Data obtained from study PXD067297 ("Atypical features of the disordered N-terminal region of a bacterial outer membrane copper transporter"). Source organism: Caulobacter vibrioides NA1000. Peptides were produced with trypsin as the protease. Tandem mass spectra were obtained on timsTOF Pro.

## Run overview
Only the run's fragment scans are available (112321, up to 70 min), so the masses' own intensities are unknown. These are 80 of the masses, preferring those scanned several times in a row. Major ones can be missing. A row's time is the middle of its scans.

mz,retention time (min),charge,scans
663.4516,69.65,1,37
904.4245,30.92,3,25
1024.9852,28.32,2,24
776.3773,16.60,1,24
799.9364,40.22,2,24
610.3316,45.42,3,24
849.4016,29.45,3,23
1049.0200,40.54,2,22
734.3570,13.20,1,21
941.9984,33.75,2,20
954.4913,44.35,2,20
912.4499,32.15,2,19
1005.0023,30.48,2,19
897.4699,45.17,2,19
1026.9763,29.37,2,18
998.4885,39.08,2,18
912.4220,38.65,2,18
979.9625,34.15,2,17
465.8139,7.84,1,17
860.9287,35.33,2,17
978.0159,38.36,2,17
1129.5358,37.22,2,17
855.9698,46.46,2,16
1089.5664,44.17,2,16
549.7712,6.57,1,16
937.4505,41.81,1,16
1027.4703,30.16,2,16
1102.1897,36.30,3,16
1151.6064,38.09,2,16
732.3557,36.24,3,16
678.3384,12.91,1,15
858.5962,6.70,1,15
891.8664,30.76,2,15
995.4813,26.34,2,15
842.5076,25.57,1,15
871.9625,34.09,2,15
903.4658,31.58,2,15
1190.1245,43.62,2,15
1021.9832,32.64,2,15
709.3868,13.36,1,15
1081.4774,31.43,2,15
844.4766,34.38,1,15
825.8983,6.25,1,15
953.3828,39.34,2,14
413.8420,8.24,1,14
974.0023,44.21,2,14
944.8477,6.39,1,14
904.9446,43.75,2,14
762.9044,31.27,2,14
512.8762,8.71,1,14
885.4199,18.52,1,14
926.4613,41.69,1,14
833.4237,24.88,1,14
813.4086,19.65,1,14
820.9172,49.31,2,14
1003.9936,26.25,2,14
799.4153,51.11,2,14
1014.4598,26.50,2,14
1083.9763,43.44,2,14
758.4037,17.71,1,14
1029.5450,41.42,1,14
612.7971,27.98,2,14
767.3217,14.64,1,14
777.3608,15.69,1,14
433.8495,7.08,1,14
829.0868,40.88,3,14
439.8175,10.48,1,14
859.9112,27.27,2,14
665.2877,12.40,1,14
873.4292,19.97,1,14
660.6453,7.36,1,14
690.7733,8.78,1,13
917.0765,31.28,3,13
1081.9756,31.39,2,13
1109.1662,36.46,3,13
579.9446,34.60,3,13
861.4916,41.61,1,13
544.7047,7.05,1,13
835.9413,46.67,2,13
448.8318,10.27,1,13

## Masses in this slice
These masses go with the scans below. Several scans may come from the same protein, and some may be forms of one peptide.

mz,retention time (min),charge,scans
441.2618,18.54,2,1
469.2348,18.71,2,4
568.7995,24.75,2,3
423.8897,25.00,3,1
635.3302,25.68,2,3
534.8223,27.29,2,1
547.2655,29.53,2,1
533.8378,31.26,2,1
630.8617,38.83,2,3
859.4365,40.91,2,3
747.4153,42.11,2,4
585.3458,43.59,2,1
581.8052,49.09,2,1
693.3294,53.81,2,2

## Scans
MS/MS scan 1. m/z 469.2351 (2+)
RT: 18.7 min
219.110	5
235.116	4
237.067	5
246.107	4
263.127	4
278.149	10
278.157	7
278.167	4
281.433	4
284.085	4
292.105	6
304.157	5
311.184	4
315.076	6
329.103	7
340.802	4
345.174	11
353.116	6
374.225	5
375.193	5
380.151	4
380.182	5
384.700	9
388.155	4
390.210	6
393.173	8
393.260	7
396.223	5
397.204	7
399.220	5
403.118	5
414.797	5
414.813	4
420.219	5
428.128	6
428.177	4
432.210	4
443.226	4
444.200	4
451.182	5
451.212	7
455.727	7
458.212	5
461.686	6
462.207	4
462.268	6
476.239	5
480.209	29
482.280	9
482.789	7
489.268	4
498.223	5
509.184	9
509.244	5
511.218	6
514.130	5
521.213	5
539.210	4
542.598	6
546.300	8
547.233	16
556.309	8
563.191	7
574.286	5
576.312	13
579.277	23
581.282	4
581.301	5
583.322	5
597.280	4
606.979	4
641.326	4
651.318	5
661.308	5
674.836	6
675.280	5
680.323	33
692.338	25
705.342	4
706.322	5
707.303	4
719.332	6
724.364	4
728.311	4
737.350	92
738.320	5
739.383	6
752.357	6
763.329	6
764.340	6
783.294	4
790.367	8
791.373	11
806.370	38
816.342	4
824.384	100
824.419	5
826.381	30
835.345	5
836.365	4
Best hit: LSGTVSDMK - high, 99%
Annotation: 278.157 (y2+); 393.173 (y3+); 480.209 (y4+); 579.277 (y5+); 680.323 (y6+); 737.350 (y7+); 824.384 (y8+); 791.373 (b8+); 462.207 (y4-H2O+); 719.332 (y7-H2O+); 806.370 (y8-H2O+); 246.107 (SGT internal); 345.174 (SGTV internal)

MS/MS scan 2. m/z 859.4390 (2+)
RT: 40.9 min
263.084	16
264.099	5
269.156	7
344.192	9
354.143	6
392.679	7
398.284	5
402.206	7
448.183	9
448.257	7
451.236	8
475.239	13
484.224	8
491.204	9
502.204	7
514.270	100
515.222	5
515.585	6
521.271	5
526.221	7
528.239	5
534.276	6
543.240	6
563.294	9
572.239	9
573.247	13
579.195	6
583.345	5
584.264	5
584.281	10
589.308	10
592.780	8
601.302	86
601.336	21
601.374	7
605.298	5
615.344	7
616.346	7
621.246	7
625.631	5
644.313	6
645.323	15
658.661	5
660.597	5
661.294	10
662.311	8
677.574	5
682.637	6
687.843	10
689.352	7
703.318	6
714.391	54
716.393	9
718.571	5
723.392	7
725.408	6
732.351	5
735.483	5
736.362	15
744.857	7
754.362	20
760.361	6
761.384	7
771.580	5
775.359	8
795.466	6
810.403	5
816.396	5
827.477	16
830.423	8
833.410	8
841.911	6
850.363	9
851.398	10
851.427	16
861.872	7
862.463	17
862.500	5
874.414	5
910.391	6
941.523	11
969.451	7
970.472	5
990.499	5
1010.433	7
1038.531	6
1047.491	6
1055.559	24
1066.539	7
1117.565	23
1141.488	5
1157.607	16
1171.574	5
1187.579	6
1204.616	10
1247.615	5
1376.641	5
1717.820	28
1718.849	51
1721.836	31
Best hit: VLMMSTNNILSPANGR - high, 99%
Annotation: 514.270 (y5+); 601.302 (y6+); 714.391 (y7+); 827.477 (y8+); 941.523 (y9+); 1055.559 (y10+); 687.843 (y13++); 475.239 (b4+); 1117.565 (b10+); 1204.616 (b11+); 584.281 (y6-NH3+); 1038.531 (y10-NH3+); 744.857 (y14-NH3++); 1187.579 (b11-NH3+)

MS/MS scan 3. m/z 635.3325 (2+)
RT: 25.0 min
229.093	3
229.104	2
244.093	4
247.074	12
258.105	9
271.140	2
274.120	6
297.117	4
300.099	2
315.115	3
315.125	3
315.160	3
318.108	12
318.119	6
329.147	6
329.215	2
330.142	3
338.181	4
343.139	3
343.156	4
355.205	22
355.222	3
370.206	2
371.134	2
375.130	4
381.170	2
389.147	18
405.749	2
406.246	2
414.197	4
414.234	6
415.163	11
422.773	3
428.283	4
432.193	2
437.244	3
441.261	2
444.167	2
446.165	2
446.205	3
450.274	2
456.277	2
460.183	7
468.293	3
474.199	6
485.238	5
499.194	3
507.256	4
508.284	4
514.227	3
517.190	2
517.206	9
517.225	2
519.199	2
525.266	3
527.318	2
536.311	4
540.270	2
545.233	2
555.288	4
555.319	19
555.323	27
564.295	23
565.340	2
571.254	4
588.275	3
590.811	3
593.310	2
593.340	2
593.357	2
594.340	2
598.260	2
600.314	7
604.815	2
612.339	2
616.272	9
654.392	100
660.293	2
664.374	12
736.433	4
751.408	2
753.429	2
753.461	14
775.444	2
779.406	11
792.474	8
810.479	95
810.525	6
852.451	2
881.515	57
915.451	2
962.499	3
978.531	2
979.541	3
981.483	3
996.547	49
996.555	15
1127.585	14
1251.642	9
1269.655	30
Best hit: AAMDAGVVSLHAK - high, 99%
Annotation: 355.205 (y3+); 468.293 (y4+); 555.323 (y5+); 654.392 (y6+); 753.461 (y7+); 810.479 (y8+); 405.749 (y8++); 881.515 (y9+); 441.261 (y9++); 996.547 (y10+); 1127.585 (y11+); 564.295 (y11++); 274.120 (b3+); 389.147 (b4+); 460.183 (b5+); 517.206 (b6+); 616.272 (b7+); 915.451 (b10+); 338.181 (y3-NH3+); 736.433 (y7-NH3+); 792.474 (y8-H2O+); 978.531 (y10-H2O+); 555.288 (y11-H2O++); 590.811 (y12-H2O++); 371.134 (b4-H2O+); 499.194 (b6-H2O+); 598.260 (b7-H2O+); 432.193 (a5+); 588.275 (a7+); 1269.655 (p+); 244.093 (DAG internal); 247.074 (MD internal); 318.108 (AMD internal); 375.130 (MDAG internal)

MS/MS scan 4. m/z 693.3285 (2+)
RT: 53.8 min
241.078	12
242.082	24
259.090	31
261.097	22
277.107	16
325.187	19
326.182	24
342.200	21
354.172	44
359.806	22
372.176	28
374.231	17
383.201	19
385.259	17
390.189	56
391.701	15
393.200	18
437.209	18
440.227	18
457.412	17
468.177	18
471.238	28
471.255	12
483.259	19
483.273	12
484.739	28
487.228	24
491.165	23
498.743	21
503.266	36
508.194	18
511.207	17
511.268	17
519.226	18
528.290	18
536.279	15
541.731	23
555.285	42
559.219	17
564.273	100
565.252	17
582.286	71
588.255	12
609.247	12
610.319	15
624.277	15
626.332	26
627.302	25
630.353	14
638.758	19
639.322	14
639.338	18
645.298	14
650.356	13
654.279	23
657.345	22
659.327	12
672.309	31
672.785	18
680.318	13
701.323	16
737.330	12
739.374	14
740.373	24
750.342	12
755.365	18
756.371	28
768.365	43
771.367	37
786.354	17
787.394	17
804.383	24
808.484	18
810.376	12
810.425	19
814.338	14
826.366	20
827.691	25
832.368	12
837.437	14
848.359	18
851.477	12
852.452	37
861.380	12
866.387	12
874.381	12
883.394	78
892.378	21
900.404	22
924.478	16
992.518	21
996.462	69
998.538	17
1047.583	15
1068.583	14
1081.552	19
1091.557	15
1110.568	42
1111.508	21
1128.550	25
Best hit: EQPQVWDILEE - high, 99%
Annotation: 277.107 (y2+); 390.189 (y3+); 503.266 (y4+); 804.383 (y6+); 1128.550 (y9+); 582.286 (b5+); 768.365 (b6+); 883.394 (b7+); 996.462 (b8+); 259.090 (y2-H2O+); 372.176 (y3-H2O+); 786.354 (y6-H2O+); 1110.568 (y9-H2O+); 241.078 (b2-NH3+); 564.273 (b5-H2O+); 565.252 (b5-NH3+); 750.342 (b6-H2O+); 1091.557 (b9-H2O+); 740.373 (a6+); 325.187 (PQV internal); 342.200 (DIL internal); 511.268 (PQVW internal); 739.374 (PQVWDI internal)

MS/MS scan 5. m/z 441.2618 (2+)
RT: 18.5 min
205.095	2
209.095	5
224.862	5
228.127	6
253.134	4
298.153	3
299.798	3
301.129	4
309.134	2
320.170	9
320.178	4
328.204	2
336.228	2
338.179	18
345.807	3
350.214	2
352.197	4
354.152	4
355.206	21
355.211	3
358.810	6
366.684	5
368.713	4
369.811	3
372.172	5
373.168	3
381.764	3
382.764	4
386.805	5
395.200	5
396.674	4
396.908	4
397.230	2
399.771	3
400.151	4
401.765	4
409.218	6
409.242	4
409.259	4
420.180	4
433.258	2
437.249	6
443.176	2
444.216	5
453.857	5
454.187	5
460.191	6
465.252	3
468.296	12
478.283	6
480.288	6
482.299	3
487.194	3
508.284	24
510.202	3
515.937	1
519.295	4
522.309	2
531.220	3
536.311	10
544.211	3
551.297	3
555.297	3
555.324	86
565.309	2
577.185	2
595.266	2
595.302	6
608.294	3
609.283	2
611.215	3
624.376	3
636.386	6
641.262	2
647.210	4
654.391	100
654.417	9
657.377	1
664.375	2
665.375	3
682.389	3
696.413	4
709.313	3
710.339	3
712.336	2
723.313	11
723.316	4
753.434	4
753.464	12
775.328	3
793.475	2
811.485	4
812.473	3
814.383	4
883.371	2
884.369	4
Against scan 3, this peptide measures about 388.14 Da lighter. Recurring here: that scan's y3+, y4+, y5+, y6+ and y7+.
Best hit: AGVVSLHAK - high, 99%
Annotation: 355.211 (y3+); 468.296 (y4+); 555.324 (y5+); 654.391 (y6+); 753.464 (y7+); 664.375 (b7+); 338.179 (y3-NH3+); 636.386 (y6-H2O+); 397.230 (y8-NH3++); 409.218 (SLHA internal); 437.249 (VSLH internal)

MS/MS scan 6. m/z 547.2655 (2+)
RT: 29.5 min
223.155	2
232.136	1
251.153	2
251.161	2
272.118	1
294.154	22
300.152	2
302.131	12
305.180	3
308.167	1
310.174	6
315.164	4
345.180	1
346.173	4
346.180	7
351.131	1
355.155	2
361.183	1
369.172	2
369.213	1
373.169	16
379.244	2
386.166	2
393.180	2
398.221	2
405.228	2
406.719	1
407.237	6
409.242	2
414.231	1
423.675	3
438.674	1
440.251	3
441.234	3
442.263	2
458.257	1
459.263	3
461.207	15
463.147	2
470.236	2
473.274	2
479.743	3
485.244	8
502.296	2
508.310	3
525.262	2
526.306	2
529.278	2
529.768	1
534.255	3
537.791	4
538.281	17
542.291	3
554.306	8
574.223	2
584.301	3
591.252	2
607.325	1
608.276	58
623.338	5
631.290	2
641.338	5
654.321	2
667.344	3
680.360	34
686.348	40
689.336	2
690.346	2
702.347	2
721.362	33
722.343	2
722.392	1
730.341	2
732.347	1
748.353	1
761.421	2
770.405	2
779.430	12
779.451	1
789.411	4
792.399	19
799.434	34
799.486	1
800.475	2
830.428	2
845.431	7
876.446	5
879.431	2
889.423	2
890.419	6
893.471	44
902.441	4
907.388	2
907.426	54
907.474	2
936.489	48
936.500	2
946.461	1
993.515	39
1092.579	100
Best hit: SVDALFDNGR - high, 99%
Annotation: 232.136 (y2+); 346.180 (y3+); 461.207 (y4+); 608.276 (y5+); 721.362 (y6+); 361.183 (y6++); 792.399 (y7+); 907.426 (y8+); 302.131 (b3+); 373.169 (b4+); 748.353 (b7+); 591.252 (y5-NH3+); 889.423 (y8-H2O+); 355.155 (b4-H2O+); 730.341 (b7-H2O+); 300.152 (DAL internal)

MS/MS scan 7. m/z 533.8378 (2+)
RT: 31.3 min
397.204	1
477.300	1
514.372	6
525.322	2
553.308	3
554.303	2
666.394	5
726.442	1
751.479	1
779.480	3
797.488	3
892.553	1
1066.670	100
Best hit: LRAPDIIIR - high, 99%
Annotation: 514.372 (y4+); 726.442 (y6+); 797.488 (y7+); 477.300 (y8++); 553.308 (b5+); 666.394 (b6+); 779.480 (b7+); 892.553 (b8+); 751.479 (a7+); 525.322 (p-NH3++); 1066.670 (p+)

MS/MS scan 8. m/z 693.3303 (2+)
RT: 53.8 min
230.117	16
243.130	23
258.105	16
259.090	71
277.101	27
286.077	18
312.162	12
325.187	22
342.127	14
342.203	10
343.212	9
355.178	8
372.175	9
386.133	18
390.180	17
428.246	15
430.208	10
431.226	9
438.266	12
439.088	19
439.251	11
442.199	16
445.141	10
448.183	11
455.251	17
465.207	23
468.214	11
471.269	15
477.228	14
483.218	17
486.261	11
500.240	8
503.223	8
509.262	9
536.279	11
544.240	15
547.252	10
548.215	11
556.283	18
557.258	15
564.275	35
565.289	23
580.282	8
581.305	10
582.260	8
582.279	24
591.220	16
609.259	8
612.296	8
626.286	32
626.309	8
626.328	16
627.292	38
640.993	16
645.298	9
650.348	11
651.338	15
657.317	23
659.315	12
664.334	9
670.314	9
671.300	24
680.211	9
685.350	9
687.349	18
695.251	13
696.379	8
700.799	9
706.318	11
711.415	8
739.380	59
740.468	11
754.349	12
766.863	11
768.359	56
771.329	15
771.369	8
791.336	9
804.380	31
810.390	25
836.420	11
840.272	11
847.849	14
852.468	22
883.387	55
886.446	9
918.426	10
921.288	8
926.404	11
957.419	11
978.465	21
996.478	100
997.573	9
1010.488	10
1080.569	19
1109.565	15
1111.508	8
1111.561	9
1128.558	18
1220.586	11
The same precursor as scan 4 and at about the same time. Shared peaks include that scan's b5+, b6+, b7+, b8+, y2+, y3+, y6+ and y9+.
Best hit: EQPQVWDILEE - high, 99%
Annotation: 277.101 (y2+); 390.180 (y3+); 804.380 (y6+); 1128.558 (y9+); 258.105 (b2+); 483.218 (b4+); 582.279 (b5+); 768.359 (b6+); 883.387 (b7+); 996.478 (b8+); 1109.565 (b9+); 259.090 (y2-H2O+); 372.175 (y3-H2O+); 1111.508 (y9-NH3+); 465.207 (b4-H2O+); 564.275 (b5-H2O+); 978.465 (b8-H2O+); 1220.586 (b10-H2O+); 230.117 (a2+); 325.187 (PQV internal); 342.203 (DIL internal); 626.286 (PQVWD internal)

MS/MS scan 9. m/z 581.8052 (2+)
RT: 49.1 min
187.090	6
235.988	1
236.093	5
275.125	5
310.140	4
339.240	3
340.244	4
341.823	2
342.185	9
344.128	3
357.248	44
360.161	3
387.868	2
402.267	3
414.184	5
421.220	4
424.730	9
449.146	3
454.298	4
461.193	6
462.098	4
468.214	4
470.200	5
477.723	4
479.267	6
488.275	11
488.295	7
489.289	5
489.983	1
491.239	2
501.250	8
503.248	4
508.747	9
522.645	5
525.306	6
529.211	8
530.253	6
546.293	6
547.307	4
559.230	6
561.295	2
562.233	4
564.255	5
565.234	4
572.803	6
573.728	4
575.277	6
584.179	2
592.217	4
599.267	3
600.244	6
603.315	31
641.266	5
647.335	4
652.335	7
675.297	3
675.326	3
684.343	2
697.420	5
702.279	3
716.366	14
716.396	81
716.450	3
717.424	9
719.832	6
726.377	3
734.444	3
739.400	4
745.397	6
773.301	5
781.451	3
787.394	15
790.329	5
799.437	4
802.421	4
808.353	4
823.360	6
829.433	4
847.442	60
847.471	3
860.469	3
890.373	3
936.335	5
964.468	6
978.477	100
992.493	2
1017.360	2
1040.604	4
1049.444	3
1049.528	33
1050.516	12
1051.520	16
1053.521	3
Best hit: IAMMLDMPLK - high, 99%
Annotation: 357.248 (y3+); 488.295 (y4+); 603.315 (y5+); 716.396 (y6+); 847.442 (y7+); 978.477 (y8+); 1049.528 (y9+); 675.326 (b6+); 339.240 (y3-H2O+); 829.433 (y7-H2O+); 572.803 (p-H2O++); 342.185 (MPL internal); 344.128 (DMP internal); 360.161 (MLD internal)

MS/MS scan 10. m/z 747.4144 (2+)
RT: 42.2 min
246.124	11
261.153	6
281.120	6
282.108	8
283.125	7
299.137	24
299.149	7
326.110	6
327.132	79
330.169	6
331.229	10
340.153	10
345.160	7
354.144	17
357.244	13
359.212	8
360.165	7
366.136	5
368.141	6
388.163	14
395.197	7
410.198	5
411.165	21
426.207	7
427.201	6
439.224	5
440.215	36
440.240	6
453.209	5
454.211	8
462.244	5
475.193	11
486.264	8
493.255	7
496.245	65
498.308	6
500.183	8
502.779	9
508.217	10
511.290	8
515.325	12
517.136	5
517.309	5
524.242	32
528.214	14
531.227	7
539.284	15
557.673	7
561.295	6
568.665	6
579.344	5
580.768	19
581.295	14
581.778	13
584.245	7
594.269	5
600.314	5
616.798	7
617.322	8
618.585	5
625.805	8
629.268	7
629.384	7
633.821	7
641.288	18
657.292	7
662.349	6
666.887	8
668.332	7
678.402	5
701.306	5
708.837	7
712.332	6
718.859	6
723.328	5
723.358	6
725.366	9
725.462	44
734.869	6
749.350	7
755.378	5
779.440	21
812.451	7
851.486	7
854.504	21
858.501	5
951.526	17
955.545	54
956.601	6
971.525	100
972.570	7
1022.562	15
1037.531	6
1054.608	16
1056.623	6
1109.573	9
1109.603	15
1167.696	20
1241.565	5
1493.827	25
Best hit: YYIVTEPGLTPLK - high, 99%
Annotation: 357.244 (y3+); 725.462 (y7+); 854.504 (y8+); 955.545 (y9+); 1054.608 (y10+); 1167.696 (y11+); 327.132 (b2+); 440.215 (b3+); 539.284 (b4+); 299.137 (a2+); 511.290 (a4+); 1493.827 (p+); 579.344 (PGLTPL internal)

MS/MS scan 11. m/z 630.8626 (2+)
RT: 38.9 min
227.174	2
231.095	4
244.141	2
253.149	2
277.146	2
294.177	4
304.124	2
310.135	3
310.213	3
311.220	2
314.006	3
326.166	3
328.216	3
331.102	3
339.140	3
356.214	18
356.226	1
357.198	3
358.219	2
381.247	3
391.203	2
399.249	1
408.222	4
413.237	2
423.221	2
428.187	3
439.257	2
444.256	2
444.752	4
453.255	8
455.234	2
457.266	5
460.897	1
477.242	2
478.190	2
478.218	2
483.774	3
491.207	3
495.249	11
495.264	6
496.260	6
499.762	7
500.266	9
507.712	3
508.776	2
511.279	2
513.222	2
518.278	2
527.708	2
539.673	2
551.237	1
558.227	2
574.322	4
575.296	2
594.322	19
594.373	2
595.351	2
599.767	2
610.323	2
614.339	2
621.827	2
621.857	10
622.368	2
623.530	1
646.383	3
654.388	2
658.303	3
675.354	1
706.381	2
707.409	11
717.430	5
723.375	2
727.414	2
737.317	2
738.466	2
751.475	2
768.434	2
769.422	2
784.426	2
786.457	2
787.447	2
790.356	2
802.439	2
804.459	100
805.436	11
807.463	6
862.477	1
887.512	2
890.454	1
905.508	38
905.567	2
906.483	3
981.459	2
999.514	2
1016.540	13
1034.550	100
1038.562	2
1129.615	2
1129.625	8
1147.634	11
Best hit: IIETPIVSNFK - high, 99%
Annotation: 294.177 (y2+); 408.222 (y3+); 495.249 (y4+); 594.322 (y5+); 707.409 (y6+); 804.459 (y7+); 905.508 (y8+); 453.255 (y8++); 1034.550 (y9+); 1147.634 (y10+); 574.322 (y10++); 227.174 (b2+); 356.214 (b3+); 457.266 (b4+); 391.203 (y3-NH3+); 477.242 (y4-H2O+); 786.457 (y7-H2O+); 787.447 (y7-NH3+); 887.512 (y8-H2O+); 444.256 (y8-H2O++); 444.752 (y8-NH3++); 1016.540 (y9-H2O+); 508.776 (y9-H2O++); 1129.625 (y10-H2O+); 439.257 (b4-H2O+); 621.857 (p-H2O++); 231.095 (ET internal); 310.213 (PIV internal)

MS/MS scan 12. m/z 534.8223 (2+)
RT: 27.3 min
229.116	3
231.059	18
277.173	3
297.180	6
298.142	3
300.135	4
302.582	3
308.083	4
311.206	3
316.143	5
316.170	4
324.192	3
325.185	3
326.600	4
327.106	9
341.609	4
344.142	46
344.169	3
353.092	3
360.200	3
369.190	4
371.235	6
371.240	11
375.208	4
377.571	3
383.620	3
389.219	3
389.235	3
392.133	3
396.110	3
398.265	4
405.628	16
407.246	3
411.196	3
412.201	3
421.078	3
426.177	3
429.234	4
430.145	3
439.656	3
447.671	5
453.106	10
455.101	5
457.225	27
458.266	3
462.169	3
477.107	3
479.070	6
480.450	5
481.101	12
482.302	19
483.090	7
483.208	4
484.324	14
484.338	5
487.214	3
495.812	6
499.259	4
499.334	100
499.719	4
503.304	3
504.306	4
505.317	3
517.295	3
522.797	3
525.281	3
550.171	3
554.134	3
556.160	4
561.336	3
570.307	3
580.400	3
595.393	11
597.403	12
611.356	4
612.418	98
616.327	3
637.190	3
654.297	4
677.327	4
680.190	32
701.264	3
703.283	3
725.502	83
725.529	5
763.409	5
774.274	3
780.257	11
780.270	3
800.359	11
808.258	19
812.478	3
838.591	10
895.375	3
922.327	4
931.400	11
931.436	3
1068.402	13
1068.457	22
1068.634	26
Best hit: DDIIIPVRK - high, 99%
Annotation: 499.334 (y4+); 612.418 (y5+); 725.502 (y6+); 838.591 (y7+); 231.059 (b2+); 344.142 (b3+); 457.225 (b4+); 570.307 (b5+); 482.302 (y4-NH3+); 595.393 (y5-NH3+); 429.234 (a4+); 1068.634 (p+); 229.116 (DI internal)

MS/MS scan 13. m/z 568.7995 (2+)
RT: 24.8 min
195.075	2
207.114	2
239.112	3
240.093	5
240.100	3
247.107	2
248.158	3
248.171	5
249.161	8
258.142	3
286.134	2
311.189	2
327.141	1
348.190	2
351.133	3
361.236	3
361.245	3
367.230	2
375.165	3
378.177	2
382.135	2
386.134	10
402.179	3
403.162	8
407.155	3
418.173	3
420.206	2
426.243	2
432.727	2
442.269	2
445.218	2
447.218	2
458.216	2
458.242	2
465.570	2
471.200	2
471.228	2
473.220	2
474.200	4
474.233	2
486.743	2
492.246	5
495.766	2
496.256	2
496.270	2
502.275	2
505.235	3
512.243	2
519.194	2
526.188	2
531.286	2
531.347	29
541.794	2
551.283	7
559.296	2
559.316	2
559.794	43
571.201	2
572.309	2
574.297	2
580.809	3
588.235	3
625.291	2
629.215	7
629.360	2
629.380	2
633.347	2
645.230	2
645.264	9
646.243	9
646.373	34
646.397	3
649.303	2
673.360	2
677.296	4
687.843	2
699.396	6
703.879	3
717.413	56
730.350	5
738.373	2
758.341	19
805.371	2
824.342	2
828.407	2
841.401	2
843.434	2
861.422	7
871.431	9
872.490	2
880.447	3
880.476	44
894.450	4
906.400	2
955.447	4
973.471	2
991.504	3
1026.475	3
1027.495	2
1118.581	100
Best hit: QQYADGLITK - high, 99%
Annotation: 248.158 (y2+); 361.245 (y3+); 531.347 (y5+); 646.373 (y6+); 717.413 (y7+); 880.476 (y8+); 699.396 (y7-H2O+); 991.504 (y9-NH3+); 495.766 (y9-H2O++); 496.256 (y9-NH3++); 239.112 (b2-H2O+); 240.100 (b2-NH3+); 402.179 (b3-H2O+); 403.162 (b3-NH3+); 473.220 (b4-H2O+); 474.200 (b4-NH3+); 588.235 (b5-H2O+); 645.264 (b6-H2O+); 646.243 (b6-NH3+); 758.341 (b7-H2O+); 871.431 (b8-H2O+); 973.471 (b9-NH3+); 559.794 (p-H2O++); 407.155 (YADG internal); 496.270 (y9-H2O++ isotope)

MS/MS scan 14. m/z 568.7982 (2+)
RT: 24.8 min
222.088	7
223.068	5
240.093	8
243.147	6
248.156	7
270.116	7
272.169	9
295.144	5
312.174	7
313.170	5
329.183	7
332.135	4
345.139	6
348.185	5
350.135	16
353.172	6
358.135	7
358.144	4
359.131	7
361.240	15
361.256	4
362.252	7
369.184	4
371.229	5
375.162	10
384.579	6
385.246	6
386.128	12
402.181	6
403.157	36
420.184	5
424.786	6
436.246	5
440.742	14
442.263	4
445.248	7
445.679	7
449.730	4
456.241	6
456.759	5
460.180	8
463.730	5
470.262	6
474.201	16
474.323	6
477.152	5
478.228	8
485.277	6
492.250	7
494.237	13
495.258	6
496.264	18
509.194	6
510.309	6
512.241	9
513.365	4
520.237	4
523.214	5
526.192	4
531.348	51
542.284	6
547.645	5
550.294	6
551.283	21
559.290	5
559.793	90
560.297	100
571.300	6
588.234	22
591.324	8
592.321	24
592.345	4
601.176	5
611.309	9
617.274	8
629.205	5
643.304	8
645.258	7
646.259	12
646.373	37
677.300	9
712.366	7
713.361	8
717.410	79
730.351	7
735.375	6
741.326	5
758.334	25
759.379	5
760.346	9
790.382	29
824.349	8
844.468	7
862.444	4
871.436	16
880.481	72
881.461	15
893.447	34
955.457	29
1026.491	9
Same precursor as scan 13 and at about the same time. Shared peaks include scan 13's y2+, y3+, y5+, y6+, y7+ and y8+.
Best hit: QQYADGLITK - high, 99%
Annotation: 248.156 (y2+); 361.240 (y3+); 474.323 (y4+); 531.348 (y5+); 646.373 (y6+); 717.410 (y7+); 880.481 (y8+); 440.742 (y8++); 420.184 (b3+); 496.264 (y9-NH3++); 240.093 (b2-NH3+); 402.181 (b3-H2O+); 403.157 (b3-NH3+); 474.201 (b4-NH3+); 588.234 (b5-H2O+); 645.258 (b6-H2O+); 646.259 (b6-NH3+); 758.334 (b7-H2O+); 871.436 (b8-H2O+); 559.793 (p-H2O++); 560.297 (p-NH3++); 350.135 (YAD internal)

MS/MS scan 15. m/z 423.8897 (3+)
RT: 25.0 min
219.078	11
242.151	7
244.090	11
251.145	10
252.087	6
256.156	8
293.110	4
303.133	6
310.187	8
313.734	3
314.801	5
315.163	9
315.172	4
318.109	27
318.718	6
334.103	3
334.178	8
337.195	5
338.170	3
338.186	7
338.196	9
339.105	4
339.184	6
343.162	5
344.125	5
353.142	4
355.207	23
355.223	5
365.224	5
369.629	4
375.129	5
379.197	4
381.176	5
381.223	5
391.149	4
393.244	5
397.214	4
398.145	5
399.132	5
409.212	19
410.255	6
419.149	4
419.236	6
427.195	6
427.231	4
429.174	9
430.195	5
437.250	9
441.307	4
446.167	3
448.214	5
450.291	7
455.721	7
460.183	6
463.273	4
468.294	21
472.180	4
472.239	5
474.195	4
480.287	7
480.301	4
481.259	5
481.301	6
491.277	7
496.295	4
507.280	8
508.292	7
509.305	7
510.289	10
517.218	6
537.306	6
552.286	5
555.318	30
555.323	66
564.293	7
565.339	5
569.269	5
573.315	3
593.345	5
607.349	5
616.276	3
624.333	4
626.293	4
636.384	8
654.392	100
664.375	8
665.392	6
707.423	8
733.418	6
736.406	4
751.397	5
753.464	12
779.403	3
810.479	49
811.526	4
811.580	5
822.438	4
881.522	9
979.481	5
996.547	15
Same neutral mass as scan 3, at another charge and at about the same time. The peaks in common include that scan's y4+, y5+, y6+, y7+, y8+, y9+, y10+ and y11++.
Best hit: AAMDAGVVSLHAK - high, 99%
Annotation: 355.207 (y3+); 468.294 (y4+); 555.323 (y5+); 654.392 (y6+); 753.464 (y7+); 810.479 (y8+); 881.522 (y9+); 996.547 (y10+); 564.293 (y11++); 460.183 (b5+); 616.276 (b7+); 337.195 (y3-H2O+); 338.186 (y3-NH3+); 537.306 (y5-H2O+); 636.384 (y6-H2O+); 244.090 (DAG internal); 318.109 (AMD internal); 343.162 (DAGV internal); 437.250 (VSLH internal)

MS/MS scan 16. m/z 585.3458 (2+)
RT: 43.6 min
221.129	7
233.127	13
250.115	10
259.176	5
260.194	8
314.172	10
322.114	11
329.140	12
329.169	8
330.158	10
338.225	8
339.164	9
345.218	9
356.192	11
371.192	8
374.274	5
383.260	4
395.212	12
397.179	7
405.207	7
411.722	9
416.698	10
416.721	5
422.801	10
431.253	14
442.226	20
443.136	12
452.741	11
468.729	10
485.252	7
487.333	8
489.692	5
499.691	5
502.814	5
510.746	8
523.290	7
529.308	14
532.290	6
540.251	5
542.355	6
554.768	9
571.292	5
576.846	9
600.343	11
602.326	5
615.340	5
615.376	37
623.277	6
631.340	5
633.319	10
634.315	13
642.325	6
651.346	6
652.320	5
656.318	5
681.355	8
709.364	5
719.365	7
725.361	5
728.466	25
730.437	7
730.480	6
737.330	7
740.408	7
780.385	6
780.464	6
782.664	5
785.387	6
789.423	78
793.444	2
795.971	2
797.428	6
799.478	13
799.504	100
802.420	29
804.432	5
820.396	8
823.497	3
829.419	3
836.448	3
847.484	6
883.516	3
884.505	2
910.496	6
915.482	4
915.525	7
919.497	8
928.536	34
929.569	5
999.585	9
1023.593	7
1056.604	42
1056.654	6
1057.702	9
Best hit: IGAEAIQNLLK - high, 99%
Annotation: 260.194 (y2+); 487.333 (y4+); 615.376 (y5+); 728.466 (y6+); 799.504 (y7+); 928.536 (y8+); 999.585 (y9+); 1056.604 (y10+); 371.192 (b4+); 442.226 (b5+); 797.428 (b8+); 910.496 (b9+); 1023.593 (b10+); 780.385 (b8-NH3+); 314.172 (EAI internal); 356.192 (IQN internal)

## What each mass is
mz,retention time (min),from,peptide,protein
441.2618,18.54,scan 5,AGVVSLHAK,rpoC
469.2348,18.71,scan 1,LSGTVSDMK,rpoC
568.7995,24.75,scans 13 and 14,QQYADGLITK,rpoC
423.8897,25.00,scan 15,AAMDAGVVSLHAK,rpoC
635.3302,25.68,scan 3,AAMDAGVVSLHAK,rpoC
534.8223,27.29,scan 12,DDIIIPVRK,rpoC
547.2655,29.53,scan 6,SVDALFDNGR,rpoC
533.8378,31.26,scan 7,LRAPDIIIR,rpoC
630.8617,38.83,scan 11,IIETPIVSNFK,rpoC
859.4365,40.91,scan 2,VLMMSTNNILSPANGR,rpoC
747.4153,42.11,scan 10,YYIVTEPGLTPLK,rpoC
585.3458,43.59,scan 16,IGAEAIQNLLK,rpoC
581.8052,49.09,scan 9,IAMMLDMPLK,rpoC
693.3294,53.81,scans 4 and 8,EQPQVWDILEE,rpoC

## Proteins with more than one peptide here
- Scans 1, 2, 3, 4, 5, 6, 7, 8, 9, 10, 11, 12, 13, 14, 15 and 16: 13 peptides of DNA-directed RNA polymerase subunit beta' (rpoC, Q9AAU1). These scans cover residues 125-134, 144-156, 182-192, 207-215, 287-295, 304-313, 406-416, 484-499, 537-549, 642-650, 666-675 and 750-760 of its 1396 residues.